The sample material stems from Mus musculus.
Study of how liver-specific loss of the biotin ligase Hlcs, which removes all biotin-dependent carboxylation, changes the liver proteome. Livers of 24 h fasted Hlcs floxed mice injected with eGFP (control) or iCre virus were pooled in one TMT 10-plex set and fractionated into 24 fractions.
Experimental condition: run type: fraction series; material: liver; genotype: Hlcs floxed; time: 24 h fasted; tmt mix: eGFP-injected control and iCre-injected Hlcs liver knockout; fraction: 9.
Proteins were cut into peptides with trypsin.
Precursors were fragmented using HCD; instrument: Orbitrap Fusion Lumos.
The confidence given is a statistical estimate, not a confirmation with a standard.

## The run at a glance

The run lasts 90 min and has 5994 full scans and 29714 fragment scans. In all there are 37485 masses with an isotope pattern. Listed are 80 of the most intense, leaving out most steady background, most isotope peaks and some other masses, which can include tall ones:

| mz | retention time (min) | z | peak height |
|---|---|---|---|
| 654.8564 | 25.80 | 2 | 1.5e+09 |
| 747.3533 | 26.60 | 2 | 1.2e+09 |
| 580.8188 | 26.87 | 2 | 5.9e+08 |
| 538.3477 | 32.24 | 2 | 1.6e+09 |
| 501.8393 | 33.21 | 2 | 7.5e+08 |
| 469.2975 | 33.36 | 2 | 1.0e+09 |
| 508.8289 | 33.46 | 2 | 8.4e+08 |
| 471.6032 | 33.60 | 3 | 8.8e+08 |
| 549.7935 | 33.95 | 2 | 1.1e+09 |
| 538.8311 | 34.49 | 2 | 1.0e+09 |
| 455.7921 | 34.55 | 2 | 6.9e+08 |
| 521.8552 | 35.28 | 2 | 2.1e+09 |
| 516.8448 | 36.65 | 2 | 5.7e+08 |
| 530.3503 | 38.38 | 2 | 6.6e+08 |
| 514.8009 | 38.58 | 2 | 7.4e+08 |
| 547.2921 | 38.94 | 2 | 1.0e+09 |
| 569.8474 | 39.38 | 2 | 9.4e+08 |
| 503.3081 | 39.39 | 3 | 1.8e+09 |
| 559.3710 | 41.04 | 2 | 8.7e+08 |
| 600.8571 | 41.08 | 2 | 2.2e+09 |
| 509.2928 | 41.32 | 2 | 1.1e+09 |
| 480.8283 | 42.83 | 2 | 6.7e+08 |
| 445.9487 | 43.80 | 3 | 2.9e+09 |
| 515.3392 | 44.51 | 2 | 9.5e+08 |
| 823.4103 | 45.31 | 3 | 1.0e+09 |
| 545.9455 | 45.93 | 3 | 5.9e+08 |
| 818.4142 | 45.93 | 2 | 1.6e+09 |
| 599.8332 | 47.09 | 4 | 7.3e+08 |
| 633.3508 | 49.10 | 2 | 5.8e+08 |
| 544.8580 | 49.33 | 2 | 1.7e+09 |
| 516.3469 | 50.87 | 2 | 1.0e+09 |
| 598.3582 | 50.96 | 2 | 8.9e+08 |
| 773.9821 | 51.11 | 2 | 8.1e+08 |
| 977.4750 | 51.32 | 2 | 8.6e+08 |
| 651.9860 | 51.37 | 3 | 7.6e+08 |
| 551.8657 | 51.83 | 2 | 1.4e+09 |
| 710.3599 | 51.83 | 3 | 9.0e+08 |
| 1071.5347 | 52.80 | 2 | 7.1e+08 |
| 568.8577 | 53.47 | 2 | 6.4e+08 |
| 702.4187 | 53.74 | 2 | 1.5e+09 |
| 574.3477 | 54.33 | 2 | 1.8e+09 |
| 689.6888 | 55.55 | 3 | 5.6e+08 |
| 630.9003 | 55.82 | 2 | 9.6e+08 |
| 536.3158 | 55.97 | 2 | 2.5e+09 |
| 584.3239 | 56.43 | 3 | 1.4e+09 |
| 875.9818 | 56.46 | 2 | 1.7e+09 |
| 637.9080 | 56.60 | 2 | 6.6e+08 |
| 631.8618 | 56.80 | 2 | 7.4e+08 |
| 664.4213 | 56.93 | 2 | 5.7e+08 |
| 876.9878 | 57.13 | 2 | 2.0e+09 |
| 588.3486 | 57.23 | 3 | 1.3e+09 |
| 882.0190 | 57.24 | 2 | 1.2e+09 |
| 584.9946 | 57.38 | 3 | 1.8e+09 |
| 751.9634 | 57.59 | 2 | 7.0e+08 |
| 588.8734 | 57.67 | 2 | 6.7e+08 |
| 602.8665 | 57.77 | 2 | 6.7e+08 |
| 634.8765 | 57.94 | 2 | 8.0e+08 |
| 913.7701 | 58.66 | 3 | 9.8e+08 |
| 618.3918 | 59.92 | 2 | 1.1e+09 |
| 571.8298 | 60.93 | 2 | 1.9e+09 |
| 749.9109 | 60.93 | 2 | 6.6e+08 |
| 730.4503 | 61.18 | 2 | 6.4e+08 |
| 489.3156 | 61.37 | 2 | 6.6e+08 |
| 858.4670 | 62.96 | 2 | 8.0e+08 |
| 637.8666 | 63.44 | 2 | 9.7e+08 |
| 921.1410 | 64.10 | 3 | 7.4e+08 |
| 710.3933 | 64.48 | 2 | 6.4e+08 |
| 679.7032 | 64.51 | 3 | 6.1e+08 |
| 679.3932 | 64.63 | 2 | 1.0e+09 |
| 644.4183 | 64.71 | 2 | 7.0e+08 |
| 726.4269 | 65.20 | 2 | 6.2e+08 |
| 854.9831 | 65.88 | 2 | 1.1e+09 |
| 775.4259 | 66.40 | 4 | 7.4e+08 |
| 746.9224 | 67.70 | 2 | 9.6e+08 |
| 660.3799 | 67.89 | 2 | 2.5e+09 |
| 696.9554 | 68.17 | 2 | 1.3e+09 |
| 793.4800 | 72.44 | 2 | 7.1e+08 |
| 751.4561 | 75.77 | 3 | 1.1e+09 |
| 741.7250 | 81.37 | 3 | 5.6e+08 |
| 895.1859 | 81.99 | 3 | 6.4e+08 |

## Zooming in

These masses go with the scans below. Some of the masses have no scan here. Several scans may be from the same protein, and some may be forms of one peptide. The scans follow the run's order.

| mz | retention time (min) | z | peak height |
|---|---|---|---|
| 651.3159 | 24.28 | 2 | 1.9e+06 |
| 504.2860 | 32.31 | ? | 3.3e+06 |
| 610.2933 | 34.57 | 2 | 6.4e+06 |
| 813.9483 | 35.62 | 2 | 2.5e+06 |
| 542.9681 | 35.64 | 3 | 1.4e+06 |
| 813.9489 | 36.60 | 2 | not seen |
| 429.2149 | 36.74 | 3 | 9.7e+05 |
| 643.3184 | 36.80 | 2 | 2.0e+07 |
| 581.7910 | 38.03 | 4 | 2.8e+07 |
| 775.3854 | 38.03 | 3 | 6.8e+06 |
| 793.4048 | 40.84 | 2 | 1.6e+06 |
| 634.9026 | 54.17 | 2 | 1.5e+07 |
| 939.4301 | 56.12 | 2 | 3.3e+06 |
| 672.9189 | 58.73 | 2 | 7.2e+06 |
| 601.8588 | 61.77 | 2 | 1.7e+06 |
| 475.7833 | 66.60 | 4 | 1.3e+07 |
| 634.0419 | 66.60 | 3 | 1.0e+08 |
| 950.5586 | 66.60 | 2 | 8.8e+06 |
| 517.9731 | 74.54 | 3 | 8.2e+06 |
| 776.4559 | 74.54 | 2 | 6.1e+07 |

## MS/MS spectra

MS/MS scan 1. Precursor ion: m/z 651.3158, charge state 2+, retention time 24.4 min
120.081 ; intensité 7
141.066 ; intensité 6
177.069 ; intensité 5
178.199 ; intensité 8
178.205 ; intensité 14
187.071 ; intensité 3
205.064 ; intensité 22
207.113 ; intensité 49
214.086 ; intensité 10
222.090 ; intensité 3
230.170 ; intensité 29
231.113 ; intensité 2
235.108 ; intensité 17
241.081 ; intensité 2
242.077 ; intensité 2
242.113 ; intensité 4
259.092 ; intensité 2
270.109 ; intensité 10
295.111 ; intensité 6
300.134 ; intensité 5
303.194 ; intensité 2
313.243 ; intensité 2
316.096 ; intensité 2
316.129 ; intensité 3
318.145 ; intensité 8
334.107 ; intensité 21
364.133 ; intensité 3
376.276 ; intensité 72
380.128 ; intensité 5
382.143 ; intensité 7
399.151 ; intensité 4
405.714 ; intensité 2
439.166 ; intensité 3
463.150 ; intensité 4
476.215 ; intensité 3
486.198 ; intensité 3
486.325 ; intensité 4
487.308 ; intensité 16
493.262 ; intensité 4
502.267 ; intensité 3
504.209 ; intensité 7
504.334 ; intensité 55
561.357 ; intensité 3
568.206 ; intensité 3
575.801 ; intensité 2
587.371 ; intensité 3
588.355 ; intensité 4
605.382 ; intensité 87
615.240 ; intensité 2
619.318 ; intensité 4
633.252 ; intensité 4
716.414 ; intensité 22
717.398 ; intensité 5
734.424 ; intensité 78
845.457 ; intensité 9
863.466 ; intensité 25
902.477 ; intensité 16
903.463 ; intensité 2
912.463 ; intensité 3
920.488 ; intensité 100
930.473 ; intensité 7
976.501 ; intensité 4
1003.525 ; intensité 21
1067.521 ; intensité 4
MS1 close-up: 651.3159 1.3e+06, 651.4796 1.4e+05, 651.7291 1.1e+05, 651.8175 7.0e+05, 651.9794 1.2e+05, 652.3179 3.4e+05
Interpretation: SFM[Oxidation]GEETQK[TMT6plex]
Confidence: near certain
Labelled peaks:
120.08  imm(F)
177.07  internal M[Oxidation]G-28
187.07  internal GE
205.06  internal M[Oxidation]G
207.11  a2
230.17  intact tag
235.11  b2
241.08  internal EE-18
259.09  internal EE
295.11  internal FM[Oxidation]
316.10  internal M[Oxidation]GE-18
318.15  b3-64
334.11  internal M[Oxidation]GE
364.13  b3-18
376.28  y1
382.14  b3
439.17  b4
463.15  internal M[Oxidation]GEE
486.33  y2-18
487.31  y2-17
504.21  b5-64
504.33  y2
568.21  b5
587.37  y3-18
588.36  y3-17
605.38  y3
619.32  precursor-64^2
633.25  b6-64
716.41  y4-18
717.40  y4-17
734.42  y4
845.46  y5-18
863.47  y5
902.48  y6-18
903.46  y6-17
920.49  y6
1003.53  y7-64
1067.52  y7

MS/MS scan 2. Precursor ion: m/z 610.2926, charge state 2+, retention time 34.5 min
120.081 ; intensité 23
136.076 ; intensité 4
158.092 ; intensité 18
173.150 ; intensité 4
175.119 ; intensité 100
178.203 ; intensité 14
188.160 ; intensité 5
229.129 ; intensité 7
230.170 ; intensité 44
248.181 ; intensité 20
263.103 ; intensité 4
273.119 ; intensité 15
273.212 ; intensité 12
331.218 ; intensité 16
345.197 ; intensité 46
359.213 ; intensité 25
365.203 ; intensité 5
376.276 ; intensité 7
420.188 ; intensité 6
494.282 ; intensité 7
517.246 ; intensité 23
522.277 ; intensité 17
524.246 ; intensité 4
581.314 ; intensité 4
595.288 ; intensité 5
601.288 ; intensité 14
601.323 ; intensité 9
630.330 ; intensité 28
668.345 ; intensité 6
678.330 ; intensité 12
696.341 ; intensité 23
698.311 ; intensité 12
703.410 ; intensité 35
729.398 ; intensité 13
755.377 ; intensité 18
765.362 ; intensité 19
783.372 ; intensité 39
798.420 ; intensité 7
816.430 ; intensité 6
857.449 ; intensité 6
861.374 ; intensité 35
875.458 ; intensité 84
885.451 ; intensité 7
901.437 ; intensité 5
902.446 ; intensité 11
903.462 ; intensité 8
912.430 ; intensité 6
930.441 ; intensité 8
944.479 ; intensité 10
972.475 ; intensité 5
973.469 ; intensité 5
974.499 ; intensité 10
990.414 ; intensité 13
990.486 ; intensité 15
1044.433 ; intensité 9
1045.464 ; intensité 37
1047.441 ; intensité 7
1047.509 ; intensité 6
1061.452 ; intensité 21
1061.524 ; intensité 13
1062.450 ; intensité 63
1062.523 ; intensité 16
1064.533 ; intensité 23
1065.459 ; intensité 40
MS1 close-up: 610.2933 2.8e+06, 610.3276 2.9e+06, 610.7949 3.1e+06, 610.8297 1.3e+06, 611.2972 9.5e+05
Interpretation: [TMT6plex]-EYSSSFDR
Confidence: near certain
Labelled peaks:
120.08  imm(F)
136.08  imm(Y)
158.09  y1-17
175.12  y1
230.17  intact tag
273.12  y2-17
331.22  a1
359.21  b1
420.19  y3-17
494.28  a2
522.28  b2
524.25  y4
581.31  a3
601.29  precursor-18^2
668.35  a4
678.33  b4-18
696.34  b4
698.31  y6
755.38  a5
765.36  b5-18
783.37  b5
861.37  y7
902.45  a6
912.43  b6-18
930.44  b6
1045.46  b7

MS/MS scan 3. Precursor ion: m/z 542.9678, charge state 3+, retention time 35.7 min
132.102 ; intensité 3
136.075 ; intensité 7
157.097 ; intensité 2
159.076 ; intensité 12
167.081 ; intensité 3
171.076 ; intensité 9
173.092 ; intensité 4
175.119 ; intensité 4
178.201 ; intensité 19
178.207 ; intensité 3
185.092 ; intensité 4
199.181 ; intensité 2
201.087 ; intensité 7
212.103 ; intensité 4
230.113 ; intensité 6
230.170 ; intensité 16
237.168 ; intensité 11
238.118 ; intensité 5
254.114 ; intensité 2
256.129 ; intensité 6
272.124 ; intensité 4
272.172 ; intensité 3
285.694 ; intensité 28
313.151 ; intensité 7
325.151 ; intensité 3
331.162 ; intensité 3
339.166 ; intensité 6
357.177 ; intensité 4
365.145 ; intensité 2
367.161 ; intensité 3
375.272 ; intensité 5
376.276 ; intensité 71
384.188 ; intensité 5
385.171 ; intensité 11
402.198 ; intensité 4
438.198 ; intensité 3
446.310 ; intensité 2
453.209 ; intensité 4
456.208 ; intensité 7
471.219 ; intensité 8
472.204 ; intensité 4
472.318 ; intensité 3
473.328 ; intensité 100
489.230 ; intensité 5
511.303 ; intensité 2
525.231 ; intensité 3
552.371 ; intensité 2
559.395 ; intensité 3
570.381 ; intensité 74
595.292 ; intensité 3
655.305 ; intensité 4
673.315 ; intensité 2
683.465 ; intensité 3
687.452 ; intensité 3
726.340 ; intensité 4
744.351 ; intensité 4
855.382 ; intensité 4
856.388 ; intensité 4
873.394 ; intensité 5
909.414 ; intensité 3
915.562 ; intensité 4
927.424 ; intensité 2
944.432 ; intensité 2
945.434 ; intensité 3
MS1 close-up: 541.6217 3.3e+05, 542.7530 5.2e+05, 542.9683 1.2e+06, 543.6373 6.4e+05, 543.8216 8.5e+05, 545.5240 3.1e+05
Interpretation: TGATASPSAEALPPK[TMT6plex]
Confidence: near certain
Labelled peaks:
157.10  internal SP-28
159.08  b2
167.08  internal SP-18
173.09  internal AT
185.09  internal SP
201.09  internal AE
212.10  b3-18
230.11  b3
230.17  intact tag
237.17  y2^2
238.12  internal ASP-18
254.11  internal SPS-18
256.13  internal ASP
272.12  internal SPS
285.69  y3^2
313.15  b4-18
331.16  b4
357.18  internal TASP
376.28  y1
384.19  b5-18
385.17  internal PSAE
402.20  b5
456.21  internal PSAEA
471.22  b6-18
473.33  y2
489.23  b6
552.37  y3-18
570.38  y3
655.31  b8-18
673.32  b8
683.47  y4
726.34  b9-18
744.35  b9
855.38  b10-18
856.39  b10-18 13C
873.39  b10
944.43  b11
945.43  b11 13C

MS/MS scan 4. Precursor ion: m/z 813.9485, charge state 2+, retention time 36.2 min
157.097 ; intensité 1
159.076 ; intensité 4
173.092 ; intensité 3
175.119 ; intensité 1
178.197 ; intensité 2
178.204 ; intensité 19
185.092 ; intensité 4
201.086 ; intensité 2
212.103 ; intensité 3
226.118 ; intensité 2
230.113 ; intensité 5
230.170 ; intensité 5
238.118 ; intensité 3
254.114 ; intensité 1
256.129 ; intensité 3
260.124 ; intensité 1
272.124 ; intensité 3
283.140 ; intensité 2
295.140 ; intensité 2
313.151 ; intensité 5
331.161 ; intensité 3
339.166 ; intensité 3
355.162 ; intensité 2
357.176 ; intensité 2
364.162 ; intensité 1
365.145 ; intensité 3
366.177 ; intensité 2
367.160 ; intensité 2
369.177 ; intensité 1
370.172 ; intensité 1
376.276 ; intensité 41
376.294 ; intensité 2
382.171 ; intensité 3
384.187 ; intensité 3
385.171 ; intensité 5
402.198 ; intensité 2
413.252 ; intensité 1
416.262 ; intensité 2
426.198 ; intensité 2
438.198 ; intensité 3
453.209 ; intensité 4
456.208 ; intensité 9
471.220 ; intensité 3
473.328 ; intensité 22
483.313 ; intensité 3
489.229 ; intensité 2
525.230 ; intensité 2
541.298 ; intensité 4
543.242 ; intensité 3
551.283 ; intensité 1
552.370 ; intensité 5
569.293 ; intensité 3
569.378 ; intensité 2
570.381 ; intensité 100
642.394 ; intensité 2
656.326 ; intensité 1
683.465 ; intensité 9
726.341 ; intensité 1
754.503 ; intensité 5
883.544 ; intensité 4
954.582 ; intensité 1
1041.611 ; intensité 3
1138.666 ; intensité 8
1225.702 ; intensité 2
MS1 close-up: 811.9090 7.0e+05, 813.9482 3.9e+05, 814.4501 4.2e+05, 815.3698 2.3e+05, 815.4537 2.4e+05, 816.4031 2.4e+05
Same neutral mass as scan 3, in a different charge state. Recurring here: that scan's b3, b4, b5, b6, y1, y2, y3 and y4.
Interpretation: TGATASPSAEALPPK[TMT6plex]
Confidence: near certain
Labelled peaks:
157.10  internal SP-28
159.08  b2
173.09  internal AT
185.09  internal SP
201.09  internal AE
212.10  b3-18
230.11  b3
230.17  intact tag
238.12  internal ASP-18
254.11  internal SPS-18
256.13  internal ASP
260.12  internal TAS
272.12  internal SPS
313.15  b4-18
331.16  b4
357.18  internal TASP
376.28  y1
384.19  b5-18
385.17  internal PSAE
402.20  b5
456.21  internal PSAEA
471.22  b6-18
473.33  y2
489.23  b6
552.37  y3-18
569.29  internal PSAEAL
570.38  y3
683.47  y4
726.34  b9-18
754.50  y5
883.54  y6
954.58  y7
1041.61  y8
1138.67  y9
1225.70  y10

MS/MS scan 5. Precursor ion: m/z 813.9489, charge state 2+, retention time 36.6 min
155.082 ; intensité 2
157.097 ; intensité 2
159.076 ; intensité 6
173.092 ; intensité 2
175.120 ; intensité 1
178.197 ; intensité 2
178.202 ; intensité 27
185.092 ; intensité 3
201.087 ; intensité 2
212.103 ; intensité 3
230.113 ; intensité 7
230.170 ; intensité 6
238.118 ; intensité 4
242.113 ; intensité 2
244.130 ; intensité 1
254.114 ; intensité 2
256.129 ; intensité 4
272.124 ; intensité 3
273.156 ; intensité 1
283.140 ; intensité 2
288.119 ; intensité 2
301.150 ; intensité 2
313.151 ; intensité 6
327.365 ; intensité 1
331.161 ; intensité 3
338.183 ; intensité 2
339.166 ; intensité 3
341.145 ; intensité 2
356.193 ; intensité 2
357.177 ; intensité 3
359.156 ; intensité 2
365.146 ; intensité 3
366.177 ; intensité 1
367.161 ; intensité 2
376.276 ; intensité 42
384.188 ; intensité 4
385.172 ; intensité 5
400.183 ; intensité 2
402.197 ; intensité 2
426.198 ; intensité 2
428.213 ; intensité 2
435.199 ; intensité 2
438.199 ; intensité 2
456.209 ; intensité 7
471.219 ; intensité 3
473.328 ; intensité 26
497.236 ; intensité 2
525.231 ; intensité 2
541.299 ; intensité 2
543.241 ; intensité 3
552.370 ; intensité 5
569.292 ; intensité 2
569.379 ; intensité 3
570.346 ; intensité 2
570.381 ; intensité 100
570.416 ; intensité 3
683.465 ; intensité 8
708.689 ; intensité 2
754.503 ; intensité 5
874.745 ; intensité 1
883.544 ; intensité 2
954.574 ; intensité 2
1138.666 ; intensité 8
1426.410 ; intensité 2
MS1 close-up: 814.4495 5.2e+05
The same precursor as scan 4 and at about the same time. Shared peaks include that scan's y1, y2, y3, y4, y5, y6, y7 and y9.
Interpretation: TGATASPSAEALPPK[TMT6plex]
Confidence: near certain
Labelled peaks:
155.08  internal AT-18
157.10  internal SP-28
159.08  b2
173.09  internal AT
185.09  internal SP
201.09  internal AE
212.10  b3-18
230.11  b3
230.17  intact tag
238.12  internal ASP-18
244.13  internal ATA
254.11  internal SPS-18
256.13  internal ASP
272.12  internal SPS
288.12  internal SAE
301.15  internal GATA
313.15  b4-18
331.16  b4
357.18  internal TASP
359.16  internal SAEA
376.28  y1
384.19  b5-18
385.17  internal PSAE
402.20  b5
456.21  internal PSAEA
471.22  b6-18
473.33  y2
552.37  y3-18
569.29  internal PSAEAL
570.38  y3
683.47  y4
754.50  y5
883.54  y6
954.57  y7
1138.67  y9

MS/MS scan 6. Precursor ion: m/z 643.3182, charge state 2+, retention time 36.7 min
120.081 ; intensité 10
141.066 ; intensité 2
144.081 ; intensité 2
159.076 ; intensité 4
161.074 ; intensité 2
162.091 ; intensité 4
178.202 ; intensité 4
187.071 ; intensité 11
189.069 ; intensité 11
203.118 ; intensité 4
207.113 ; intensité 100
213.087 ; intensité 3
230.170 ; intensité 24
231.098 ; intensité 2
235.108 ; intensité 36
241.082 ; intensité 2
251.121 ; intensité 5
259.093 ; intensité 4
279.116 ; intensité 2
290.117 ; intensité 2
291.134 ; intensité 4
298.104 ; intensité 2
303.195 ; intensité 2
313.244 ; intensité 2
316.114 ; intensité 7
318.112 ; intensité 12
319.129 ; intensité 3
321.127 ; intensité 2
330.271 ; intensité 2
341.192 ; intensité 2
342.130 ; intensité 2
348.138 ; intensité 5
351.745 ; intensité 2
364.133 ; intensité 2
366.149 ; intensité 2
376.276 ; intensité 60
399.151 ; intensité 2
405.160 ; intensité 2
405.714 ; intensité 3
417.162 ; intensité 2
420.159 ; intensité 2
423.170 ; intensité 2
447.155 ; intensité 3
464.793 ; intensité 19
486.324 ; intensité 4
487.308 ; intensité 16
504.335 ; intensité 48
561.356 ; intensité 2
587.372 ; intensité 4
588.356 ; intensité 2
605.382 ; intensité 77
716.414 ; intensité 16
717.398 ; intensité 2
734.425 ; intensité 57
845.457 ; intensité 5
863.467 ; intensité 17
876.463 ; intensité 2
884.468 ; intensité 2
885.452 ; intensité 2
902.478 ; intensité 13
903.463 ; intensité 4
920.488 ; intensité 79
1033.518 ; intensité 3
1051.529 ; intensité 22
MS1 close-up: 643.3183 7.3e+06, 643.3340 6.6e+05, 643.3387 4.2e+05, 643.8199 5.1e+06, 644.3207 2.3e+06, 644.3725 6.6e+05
Relative to scan 1, this peptide measures about 16.00 Da lighter. Recurring here: scan 1's b2, y1, y2, y3, y4, y5 and y6. Moved by the same mass: that scan's b3 to 366.15, b4 to 423.17, y7 to 1051.53.
Interpretation: SFMGEETQK[TMT6plex]
Confidence: near certain
Labelled peaks:
120.08  imm(F)
159.08  internal GE-28
161.07  internal MG-28
187.07  internal GE
189.07  internal MG
207.11  a2
213.09  internal ET-18
230.17  intact tag
231.10  internal ET
235.11  b2
241.08  internal EE-18
251.12  internal FM-28
259.09  internal EE
279.12  internal FM
298.10  internal GEE-18
316.11  internal GEE
318.11  internal MGE
348.14  b3-18
366.15  b3
376.28  y1
405.16  b4-18
417.16  internal GEET
423.17  b4
447.16  internal MGEE
486.32  y2-18
487.31  y2-17
504.34  y2
587.37  y3-18
588.36  y3-17
605.38  y3
716.41  y4-18
717.40  y4-17
734.43  y4
845.46  y5-18
863.47  y5
902.48  y6-18
903.46  y6-17
920.49  y6
1033.52  y7-18
1051.53  y7

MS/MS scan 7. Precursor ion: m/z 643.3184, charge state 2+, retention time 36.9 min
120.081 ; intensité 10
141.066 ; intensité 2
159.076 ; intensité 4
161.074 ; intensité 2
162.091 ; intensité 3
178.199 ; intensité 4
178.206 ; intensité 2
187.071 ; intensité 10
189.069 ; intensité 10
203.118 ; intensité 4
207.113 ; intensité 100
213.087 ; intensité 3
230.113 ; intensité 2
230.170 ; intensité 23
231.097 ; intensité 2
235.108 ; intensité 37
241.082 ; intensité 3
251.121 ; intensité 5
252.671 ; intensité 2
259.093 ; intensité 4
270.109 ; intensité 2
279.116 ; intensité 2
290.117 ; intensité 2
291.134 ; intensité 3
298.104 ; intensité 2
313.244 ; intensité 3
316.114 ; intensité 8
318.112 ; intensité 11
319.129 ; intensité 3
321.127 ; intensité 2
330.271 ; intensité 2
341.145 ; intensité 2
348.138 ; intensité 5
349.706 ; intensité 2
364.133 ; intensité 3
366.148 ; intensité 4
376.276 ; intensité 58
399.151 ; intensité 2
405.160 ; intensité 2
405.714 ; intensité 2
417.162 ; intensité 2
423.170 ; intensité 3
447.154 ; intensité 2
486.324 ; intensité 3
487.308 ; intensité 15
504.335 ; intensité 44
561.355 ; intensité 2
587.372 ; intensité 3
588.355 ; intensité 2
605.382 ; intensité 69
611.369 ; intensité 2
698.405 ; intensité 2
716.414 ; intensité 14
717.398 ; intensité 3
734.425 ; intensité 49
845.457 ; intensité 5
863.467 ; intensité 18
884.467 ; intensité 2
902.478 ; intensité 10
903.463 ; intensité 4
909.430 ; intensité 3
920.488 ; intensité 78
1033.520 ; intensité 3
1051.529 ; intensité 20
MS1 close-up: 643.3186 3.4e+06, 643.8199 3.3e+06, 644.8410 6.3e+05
Same precursor as scan 6 and at about the same time. Recurring here: scan 6's b4, y1, y2, y3, y4, y5, y6 and y7.
Interpretation: SFMGEETQK[TMT6plex]
Confidence: near certain
Labelled peaks:
120.08  imm(F)
159.08  internal GE-28
161.07  internal MG-28
187.07  internal GE
189.07  internal MG
207.11  a2
213.09  internal ET-18
230.11  internal TQ
230.17  intact tag
231.10  internal ET
235.11  b2
241.08  internal EE-18
251.12  internal FM-28
259.09  internal EE
279.12  internal FM
298.10  internal GEE-18
316.11  internal GEE
318.11  internal MGE
348.14  b3-18
366.15  b3
376.28  y1
405.16  b4-18
417.16  internal GEET
423.17  b4
447.15  internal MGEE
486.32  y2-18
487.31  y2-17
504.34  y2
587.37  y3-18
588.36  y3-17
605.38  y3
716.41  y4-18
717.40  y4-17
734.43  y4
845.46  y5-18
863.47  y5
902.48  y6-18
903.46  y6-17
920.49  y6
1033.52  y7-18
1051.53  y7

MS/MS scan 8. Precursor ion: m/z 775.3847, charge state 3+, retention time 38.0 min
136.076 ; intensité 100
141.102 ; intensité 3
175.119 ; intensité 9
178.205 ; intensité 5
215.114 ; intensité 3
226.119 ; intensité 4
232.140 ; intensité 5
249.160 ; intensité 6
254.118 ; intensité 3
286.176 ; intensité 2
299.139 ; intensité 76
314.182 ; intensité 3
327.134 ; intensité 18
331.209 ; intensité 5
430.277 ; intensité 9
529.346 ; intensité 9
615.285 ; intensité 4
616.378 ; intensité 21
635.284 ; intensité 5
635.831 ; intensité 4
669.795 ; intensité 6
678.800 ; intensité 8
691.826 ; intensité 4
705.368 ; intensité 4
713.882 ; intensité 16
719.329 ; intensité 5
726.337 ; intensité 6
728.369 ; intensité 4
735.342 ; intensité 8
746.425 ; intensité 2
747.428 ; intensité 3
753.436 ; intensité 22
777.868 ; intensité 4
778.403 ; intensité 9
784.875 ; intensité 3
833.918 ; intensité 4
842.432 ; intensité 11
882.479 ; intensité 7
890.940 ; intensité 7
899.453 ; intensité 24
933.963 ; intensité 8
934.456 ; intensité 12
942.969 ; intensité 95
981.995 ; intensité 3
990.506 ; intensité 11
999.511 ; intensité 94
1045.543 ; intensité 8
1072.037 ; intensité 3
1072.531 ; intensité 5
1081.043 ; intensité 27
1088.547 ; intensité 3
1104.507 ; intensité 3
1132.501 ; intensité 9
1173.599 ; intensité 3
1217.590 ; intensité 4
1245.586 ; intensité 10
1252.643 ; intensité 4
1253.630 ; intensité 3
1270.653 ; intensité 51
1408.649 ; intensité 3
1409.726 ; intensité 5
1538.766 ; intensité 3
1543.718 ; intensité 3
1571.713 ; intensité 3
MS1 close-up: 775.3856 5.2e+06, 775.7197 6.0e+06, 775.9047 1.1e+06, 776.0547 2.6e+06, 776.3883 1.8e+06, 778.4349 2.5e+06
Interpretation: YYLSNQERPQYEHSVVVGR
Confidence: near certain
Labelled peaks:
136.08  imm(Y)
175.12  y1
215.11  y2-17
226.12  internal PQ
232.14  y2
286.18  internal SVV
299.14  a2
314.18  y3-17
327.13  b2
331.21  y3
430.28  y4
529.35  y5
616.38  y6
635.83  y11^2
705.37  y12-17^2
713.88  y12^2
753.44  y7
778.40  y13^2
833.92  y14-17^2
842.43  y14^2
882.48  y8
890.94  y15-17^2
899.45  y15^2
933.96  y16-18^2
934.46  y16-17^2
942.97  y16^2
990.51  y17-18^2
999.51  y17^2
1045.54  y9
1072.04  y18-18^2
1072.53  y18-17^2
1081.04  y18^2
1173.60  y10
1252.64  y11-18
1253.63  y11-17
1270.65  y11
1409.73  y12-17
1538.77  y13-17
1543.72  a12
1571.71  b12

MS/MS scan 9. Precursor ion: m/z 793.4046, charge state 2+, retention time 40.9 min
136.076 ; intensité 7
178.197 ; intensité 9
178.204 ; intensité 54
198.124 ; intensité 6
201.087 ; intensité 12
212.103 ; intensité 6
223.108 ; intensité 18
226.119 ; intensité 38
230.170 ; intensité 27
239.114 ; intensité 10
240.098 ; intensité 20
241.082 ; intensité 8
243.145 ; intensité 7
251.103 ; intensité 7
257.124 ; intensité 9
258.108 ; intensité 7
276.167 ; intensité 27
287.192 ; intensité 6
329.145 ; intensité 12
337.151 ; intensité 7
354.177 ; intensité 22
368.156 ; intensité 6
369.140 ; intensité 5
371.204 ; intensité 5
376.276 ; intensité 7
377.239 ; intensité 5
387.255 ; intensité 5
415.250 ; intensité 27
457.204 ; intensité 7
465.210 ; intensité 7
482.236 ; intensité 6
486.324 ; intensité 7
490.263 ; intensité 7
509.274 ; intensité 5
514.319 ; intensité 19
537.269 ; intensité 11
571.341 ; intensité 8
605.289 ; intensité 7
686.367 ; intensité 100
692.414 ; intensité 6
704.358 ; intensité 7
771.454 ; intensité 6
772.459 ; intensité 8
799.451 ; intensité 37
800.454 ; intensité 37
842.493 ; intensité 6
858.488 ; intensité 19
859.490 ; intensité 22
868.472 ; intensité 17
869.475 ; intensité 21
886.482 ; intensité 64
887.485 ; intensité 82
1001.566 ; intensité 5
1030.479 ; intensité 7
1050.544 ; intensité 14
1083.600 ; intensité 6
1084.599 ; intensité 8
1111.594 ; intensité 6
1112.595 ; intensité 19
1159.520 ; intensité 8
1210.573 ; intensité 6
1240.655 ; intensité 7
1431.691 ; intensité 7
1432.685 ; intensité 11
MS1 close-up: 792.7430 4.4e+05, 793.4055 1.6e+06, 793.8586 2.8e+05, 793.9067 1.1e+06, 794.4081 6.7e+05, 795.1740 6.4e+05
Interpretation: [TMT6plex]-GQVGDLSPQQQEA
Confidence: near certain
Labelled peaks:
201.09  y2-18
230.17  intact tag
287.19  b1
329.15  y3-18
354.18  internal PQQ
387.26  a2
415.25  b2
457.20  y4-18
482.24  internal PQQQ
486.32  a3
514.32  b3
571.34  b4
686.37  b5
771.45  a6
799.45  b6
800.45  b6 13C
858.49  a7
868.47  b7-18
886.48  b7
1083.60  a9
1111.59  b9

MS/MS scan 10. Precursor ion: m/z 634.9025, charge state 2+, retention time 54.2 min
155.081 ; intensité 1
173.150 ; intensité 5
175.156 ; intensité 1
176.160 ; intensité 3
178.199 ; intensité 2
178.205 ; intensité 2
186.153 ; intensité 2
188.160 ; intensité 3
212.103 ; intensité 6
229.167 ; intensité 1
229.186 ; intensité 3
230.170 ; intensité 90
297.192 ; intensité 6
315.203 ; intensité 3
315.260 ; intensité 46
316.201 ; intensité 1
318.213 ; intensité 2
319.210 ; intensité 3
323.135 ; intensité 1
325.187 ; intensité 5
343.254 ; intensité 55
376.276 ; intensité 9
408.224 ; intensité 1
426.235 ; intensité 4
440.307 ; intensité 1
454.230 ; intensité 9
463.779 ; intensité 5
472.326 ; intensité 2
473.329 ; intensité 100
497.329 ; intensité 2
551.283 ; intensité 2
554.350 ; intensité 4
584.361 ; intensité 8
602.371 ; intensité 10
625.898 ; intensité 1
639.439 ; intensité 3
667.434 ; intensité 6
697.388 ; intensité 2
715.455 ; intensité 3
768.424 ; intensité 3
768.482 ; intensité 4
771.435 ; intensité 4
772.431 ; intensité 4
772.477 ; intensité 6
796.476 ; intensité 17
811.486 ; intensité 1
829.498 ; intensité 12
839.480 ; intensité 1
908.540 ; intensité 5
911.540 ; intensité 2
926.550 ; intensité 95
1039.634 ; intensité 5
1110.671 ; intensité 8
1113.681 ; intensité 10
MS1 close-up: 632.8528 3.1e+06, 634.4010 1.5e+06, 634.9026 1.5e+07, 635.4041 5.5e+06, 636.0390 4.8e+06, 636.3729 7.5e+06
Interpretation: [TMT6plex]-LPGGLEPK[TMT6plex]
Confidence: near certain
Labelled peaks:
155.08  internal PG
212.10  internal PGG
230.17  intact tag
315.26  a1
325.19  internal PGGL
343.25  b1
376.28  y1
440.31  b2
454.23  internal PGGLE
463.78  y7^2
473.33  y2
497.33  b3
551.28  internal PGGLEP
554.35  b4
584.36  y3-18
602.37  y3
625.90  precursor-18^2
639.44  a5
667.43  b5
715.46  y4
768.48  a6
772.48  y5
796.48  b6
811.49  y6-18
829.50  y6
908.54  y7-18
926.55  y7

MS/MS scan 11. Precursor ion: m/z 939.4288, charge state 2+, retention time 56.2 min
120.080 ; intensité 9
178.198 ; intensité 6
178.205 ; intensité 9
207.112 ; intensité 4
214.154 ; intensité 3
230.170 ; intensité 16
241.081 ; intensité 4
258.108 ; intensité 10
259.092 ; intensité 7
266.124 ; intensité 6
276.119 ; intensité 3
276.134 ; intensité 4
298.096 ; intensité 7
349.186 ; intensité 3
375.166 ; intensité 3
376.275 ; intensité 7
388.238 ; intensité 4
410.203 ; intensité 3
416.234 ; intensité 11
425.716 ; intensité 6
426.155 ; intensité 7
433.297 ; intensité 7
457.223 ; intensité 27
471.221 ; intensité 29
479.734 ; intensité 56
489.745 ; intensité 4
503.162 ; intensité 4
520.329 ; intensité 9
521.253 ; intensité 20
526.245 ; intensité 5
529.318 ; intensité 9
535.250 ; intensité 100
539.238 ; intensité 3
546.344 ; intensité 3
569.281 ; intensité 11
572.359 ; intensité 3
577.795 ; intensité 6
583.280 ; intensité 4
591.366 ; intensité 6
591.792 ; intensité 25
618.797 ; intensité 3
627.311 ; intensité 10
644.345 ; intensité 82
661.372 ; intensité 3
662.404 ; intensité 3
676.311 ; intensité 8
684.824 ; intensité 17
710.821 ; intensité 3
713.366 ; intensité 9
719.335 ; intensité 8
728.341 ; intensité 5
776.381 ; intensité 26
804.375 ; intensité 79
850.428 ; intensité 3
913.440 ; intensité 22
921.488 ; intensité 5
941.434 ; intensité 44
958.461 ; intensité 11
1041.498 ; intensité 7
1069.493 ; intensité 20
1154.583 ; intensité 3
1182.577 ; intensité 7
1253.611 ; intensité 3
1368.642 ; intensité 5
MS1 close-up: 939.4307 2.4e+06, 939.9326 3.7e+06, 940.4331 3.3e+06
Interpretation: [TMT6plex]-GELDC[Carbamidomethyl]HQLADSFQE
Confidence: near certain
Labelled peaks:
120.08  imm(F)
230.17  intact tag
258.11  y2-18
259.09  y2-17
266.12  internal HQ
276.12  y2
276.13  internal FQ
298.10  internal C[Carbamidomethyl]H
388.24  a2
416.23  b2
426.16  internal C[Carbamidomethyl]HQ
526.25  b7-18^2
529.32  b3
535.25  b7^2
539.24  internal C[Carbamidomethyl]HQL
583.28  b8-17^2
591.79  b8^2
618.80  b9-17^2
627.31  b9^2
644.35  b4
676.31  b10-17^2
684.82  b10^2
719.34  b11-18^2
728.34  b11^2
776.38  a5
804.38  b5
913.44  a6
941.43  b6
1041.50  a7
1069.49  b7
1154.58  a8
1182.58  b8
1253.61  b9
1368.64  b10

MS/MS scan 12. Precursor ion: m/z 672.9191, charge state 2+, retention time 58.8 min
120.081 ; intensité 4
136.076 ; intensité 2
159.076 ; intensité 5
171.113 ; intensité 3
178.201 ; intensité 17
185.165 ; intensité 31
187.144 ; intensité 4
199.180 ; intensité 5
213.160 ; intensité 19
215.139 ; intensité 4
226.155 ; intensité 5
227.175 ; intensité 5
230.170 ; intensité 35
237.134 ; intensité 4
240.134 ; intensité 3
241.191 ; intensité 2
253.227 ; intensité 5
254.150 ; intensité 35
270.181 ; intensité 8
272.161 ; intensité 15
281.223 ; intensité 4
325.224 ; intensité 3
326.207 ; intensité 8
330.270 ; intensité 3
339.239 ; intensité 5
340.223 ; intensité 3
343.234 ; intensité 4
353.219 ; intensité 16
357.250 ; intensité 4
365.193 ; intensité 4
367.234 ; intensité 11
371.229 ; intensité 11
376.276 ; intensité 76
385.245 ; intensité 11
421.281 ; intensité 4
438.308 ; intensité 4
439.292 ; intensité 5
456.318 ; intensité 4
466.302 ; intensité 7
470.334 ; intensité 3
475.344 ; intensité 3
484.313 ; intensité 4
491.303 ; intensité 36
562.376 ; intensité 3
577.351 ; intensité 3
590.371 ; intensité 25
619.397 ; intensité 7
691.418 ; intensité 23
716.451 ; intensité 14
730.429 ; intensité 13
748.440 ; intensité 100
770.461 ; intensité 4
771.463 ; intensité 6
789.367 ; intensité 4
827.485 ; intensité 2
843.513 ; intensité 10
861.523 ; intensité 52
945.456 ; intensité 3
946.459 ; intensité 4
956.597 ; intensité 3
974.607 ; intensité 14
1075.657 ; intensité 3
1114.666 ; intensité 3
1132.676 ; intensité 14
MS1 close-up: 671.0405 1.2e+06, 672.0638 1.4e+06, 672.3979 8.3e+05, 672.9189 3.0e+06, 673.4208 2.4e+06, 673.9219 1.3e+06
Interpretation: VIGTLLGTVDK[TMT6plex]
Confidence: near certain
Labelled peaks:
159.08  internal GT
171.11  internal IG
185.17  a2
187.14  internal TL-28
199.18  internal LL-28
213.16  b2
215.14  internal TL
227.18  internal LL
230.17  intact tag
254.15  internal IGT-18
270.18  b3
272.16  internal IGT
343.23  a4
353.22  b4-18
371.23  b4
376.28  y1
385.25  internal IGTL
456.32  a5
466.30  b5-18
484.31  b5
491.30  y2
590.37  y3
691.42  y4
730.43  y5-18
748.44  y5
843.51  y6-18
861.52  y6
956.60  y7-18
974.61  y7
1075.66  y8
1114.67  y9-18
1132.68  y9

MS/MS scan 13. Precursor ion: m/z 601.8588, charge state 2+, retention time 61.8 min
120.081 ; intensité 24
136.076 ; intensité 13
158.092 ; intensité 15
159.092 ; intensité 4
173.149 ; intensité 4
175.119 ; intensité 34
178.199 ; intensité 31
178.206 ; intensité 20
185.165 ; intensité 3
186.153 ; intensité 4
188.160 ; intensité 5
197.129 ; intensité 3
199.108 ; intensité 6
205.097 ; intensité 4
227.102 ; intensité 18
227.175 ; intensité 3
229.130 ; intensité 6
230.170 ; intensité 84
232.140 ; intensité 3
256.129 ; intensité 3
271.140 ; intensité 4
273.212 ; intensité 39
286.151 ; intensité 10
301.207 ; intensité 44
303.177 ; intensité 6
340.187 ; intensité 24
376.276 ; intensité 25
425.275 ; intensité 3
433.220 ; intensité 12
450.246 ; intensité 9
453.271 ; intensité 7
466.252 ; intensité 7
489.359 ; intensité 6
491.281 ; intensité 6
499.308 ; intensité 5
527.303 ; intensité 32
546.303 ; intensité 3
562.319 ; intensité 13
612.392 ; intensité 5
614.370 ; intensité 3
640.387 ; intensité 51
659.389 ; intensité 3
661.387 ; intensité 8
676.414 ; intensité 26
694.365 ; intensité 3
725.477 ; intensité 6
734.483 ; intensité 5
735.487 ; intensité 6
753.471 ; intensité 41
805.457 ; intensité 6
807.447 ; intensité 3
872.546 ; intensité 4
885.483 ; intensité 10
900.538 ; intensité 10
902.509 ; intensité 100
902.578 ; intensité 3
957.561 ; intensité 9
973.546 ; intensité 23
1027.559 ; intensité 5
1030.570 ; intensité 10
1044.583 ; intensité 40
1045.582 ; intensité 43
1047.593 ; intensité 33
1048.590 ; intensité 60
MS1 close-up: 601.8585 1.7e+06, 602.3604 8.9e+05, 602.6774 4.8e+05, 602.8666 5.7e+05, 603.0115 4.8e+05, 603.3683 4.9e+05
Interpretation: [TMT6plex]-APELLFGAR
Confidence: near certain
Labelled peaks:
120.08  imm(F)
158.09  y1-17
175.12  y1
199.11  internal PE-28
205.10  internal FG
227.10  internal PE
227.18  internal LL
229.13  y2-17
230.17  intact tag
273.21  a1
286.15  y3-17
301.21  b1
303.18  y3
340.19  internal PEL
433.22  y4-17
450.25  y4
453.27  internal PELL
499.31  a3
527.30  b3
546.30  y5-17
612.39  a4
640.39  b4
659.39  y6-17
676.41  y6
725.48  a5
753.47  b5
805.46  y7
872.55  a6
885.48  y8-17
900.54  b6
902.51  y8
957.56  b7

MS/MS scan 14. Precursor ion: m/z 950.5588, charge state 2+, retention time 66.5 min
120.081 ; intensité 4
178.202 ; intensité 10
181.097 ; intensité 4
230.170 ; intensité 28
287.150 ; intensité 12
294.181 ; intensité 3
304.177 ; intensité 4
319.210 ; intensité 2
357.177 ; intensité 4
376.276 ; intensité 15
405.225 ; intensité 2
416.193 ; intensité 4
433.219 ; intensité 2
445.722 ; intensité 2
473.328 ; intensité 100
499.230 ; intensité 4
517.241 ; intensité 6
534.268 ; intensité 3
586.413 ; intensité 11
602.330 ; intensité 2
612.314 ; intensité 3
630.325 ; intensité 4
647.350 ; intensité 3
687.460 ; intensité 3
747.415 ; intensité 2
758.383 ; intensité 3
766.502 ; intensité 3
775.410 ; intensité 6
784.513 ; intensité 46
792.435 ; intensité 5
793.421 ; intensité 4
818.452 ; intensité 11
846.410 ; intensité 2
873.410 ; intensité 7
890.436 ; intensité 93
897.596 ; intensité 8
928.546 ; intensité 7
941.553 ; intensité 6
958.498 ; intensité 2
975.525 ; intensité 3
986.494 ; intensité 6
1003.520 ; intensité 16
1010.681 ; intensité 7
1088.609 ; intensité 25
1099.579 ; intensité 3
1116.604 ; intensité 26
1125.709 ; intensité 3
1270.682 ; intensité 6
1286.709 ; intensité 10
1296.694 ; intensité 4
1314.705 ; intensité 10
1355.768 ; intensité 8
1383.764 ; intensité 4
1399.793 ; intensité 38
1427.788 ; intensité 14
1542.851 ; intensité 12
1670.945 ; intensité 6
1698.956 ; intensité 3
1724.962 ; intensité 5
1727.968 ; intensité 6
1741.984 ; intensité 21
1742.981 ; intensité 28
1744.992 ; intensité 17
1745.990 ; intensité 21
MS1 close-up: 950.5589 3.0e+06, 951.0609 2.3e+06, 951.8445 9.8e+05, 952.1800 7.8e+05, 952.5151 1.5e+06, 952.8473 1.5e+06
Interpretation: FRETLQDLLPTLPK[TMT6plex]
Confidence: near certain
Labelled peaks:
120.08  imm(F)
230.17  intact tag
287.15  b2-17
304.18  b2
357.18  internal LQD
376.28  y1
405.23  a3
416.19  b3-17
433.22  b3
445.72  b7^2
473.33  y2
517.24  b4-17
534.27  b4
586.41  y3
630.33  b5-17
647.35  b5
687.46  y4
747.42  a6
758.38  b6-17
766.50  y5-18
775.41  b6
784.51  y5
873.41  b7-17
890.44  b7
897.60  y6
941.55  precursor-18^2
975.53  a8
986.49  b8-17
1003.52  b8
1010.68  y7
1088.61  a9
1099.58  b9-17
1116.60  b9
1125.71  y8
1286.71  a11
1296.69  b11-18
1314.71  b11
1399.79  a12
1427.79  b12

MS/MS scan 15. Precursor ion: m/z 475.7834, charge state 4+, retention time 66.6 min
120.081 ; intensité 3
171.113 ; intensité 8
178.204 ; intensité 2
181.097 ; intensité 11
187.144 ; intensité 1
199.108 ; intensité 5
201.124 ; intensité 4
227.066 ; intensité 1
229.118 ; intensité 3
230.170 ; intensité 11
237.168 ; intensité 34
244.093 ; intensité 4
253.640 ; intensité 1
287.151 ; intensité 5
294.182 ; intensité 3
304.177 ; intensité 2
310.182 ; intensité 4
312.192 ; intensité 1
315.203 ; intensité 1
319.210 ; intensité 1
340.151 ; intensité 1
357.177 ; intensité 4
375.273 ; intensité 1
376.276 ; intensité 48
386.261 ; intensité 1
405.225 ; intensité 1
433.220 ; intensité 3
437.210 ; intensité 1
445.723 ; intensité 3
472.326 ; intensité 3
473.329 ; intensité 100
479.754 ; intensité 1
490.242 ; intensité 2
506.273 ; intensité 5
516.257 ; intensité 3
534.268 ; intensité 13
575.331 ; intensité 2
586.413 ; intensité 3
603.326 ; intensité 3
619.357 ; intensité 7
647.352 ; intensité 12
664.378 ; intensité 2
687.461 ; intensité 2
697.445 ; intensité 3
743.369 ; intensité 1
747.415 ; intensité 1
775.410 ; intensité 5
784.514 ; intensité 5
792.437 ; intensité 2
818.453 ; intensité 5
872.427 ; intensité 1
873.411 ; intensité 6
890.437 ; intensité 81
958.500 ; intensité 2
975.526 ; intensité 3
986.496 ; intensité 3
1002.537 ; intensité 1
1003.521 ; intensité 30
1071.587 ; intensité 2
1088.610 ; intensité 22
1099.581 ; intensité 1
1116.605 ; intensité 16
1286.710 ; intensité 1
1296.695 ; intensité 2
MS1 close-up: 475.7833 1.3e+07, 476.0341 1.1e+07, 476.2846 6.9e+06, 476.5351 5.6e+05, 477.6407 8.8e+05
The same neutral mass as scan 14, in a different charge state and at about the same time. The peaks in common include that scan's b7^2, b8, b9, y1, y2, y3, y4 and y5.
Interpretation: FRETLQDLLPTLPK[TMT6plex]
Confidence: near certain
Labelled peaks:
120.08  imm(F)
171.11  internal PT-28
181.10  internal PT-18
199.11  internal PT
201.12  internal DL-28
229.12  internal DL
230.17  intact tag
237.17  y2^2
244.09  internal QD
287.15  b2-17
294.18  internal LPT-18
304.18  b2
312.19  internal LPT
357.18  internal LQD
376.28  y1
405.23  a3
433.22  b3
437.21  b7-17^2
445.72  b7^2
473.33  y2
506.27  a4
516.26  b4-18
534.27  b4
586.41  y3
619.36  a5
647.35  b5
687.46  y4
747.42  a6
775.41  b6
784.51  y5
872.43  b7-18
873.41  b7-17
890.44  b7
975.53  a8
986.50  b8-17
1003.52  b8
1088.61  a9
1099.58  b9-17
1116.61  b9
1296.70  b11-18

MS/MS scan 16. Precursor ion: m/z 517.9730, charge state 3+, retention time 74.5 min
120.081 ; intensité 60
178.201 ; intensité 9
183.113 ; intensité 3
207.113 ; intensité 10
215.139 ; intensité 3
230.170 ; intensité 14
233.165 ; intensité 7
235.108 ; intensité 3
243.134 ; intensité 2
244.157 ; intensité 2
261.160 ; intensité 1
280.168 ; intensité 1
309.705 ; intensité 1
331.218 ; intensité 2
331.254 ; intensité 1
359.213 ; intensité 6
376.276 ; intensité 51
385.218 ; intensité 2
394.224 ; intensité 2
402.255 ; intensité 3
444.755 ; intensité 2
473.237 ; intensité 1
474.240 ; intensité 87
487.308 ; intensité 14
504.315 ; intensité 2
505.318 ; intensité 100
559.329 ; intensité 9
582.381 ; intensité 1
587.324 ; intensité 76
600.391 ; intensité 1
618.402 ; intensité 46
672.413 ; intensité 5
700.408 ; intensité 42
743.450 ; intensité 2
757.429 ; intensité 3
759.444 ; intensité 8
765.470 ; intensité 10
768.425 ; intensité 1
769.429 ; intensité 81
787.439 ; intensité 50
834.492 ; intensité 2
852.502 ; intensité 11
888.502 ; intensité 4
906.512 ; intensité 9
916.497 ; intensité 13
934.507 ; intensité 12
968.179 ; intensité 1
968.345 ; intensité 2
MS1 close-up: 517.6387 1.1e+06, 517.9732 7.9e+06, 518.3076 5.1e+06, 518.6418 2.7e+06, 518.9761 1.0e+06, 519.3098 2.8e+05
Interpretation: [TMT6plex]-EDILSFLEK[TMT6plex]
Confidence: near certain
Labelled peaks:
120.08  imm(F)
207.11  internal SF-28
215.14  internal LE-28
230.17  intact tag
233.17  internal FL-28
235.11  internal SF
243.13  internal LE
244.16  y2-18^2
261.16  internal FL
309.71  y3^2
331.22  a1
359.21  b1
376.28  y1
474.24  b2
487.31  y2-18
505.32  y2
559.33  a3
587.32  b3
600.39  y3-18
618.40  y3
672.41  a4
700.41  b4
759.44  a5
765.47  y4
769.43  b5-18
787.44  b5
834.49  y5-18
852.50  y5
906.51  a6
916.50  b6-18
934.51  b6

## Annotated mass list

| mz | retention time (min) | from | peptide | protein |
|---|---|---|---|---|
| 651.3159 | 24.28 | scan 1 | SFM[Oxidation]GEETQK[TMT6plex] | Sec14l4 |
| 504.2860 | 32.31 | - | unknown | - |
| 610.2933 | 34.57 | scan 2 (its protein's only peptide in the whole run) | [TMT6plex]-EYSSSFDR | Mtch2 (rests on one peptide) |
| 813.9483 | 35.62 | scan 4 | TGATASPSAEALPPK[TMT6plex] | Akap1 |
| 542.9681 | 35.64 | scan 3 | TGATASPSAEALPPK[TMT6plex] | Akap1 |
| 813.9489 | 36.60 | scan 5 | TGATASPSAEALPPK[TMT6plex] | Akap1 |
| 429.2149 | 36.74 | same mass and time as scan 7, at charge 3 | SFMGEETQK[TMT6plex] | Sec14l4 |
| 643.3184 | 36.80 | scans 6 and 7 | SFMGEETQK[TMT6plex] | Sec14l4 |
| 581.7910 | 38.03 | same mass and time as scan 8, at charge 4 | YYLSNQERPQYEHSVVVGR | Sec14l4 |
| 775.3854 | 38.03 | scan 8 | YYLSNQERPQYEHSVVVGR | Sec14l4 |
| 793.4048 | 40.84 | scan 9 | [TMT6plex]-GQVGDLSPQQQEA | Sec14l4 |
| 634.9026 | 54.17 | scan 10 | [TMT6plex]-LPGGLEPK[TMT6plex] | Igfbp4 |
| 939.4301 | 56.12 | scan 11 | [TMT6plex]-GELDC[Carbamidomethyl]HQLADSFQE | Igfbp4 |
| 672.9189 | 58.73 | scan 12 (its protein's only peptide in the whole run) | VIGTLLGTVDK[TMT6plex] | Eif3f (rests on one peptide) |
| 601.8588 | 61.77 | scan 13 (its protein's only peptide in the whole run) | [TMT6plex]-APELLFGAR | Cdk7 (rests on one peptide) |
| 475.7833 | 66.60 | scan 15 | FRETLQDLLPTLPK[TMT6plex] | Sec14l4 |
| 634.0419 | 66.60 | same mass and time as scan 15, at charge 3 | FRETLQDLLPTLPK[TMT6plex] | Sec14l4 |
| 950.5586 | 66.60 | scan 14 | FRETLQDLLPTLPK[TMT6plex] | Sec14l4 |
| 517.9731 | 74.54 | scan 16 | [TMT6plex]-EDILSFLEK[TMT6plex] | Dbt |
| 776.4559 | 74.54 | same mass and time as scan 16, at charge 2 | [TMT6plex]-EDILSFLEK[TMT6plex] | Dbt |

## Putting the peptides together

- Scans 1, 6, 7, 8, 9, 14 and 15: 4 peptides of SEC14-like protein 4 (Sec14l4, Q8R0F9). These scans cover residues 3-15, 19-32, 207-215 and 268-286 of its 403 residues.
- Scans 10 and 11: 2 peptides of Insulin-like growth factor-binding protein 4 (Igfbp4, P47879). These scans cover residues 233-254 of its 254 residues.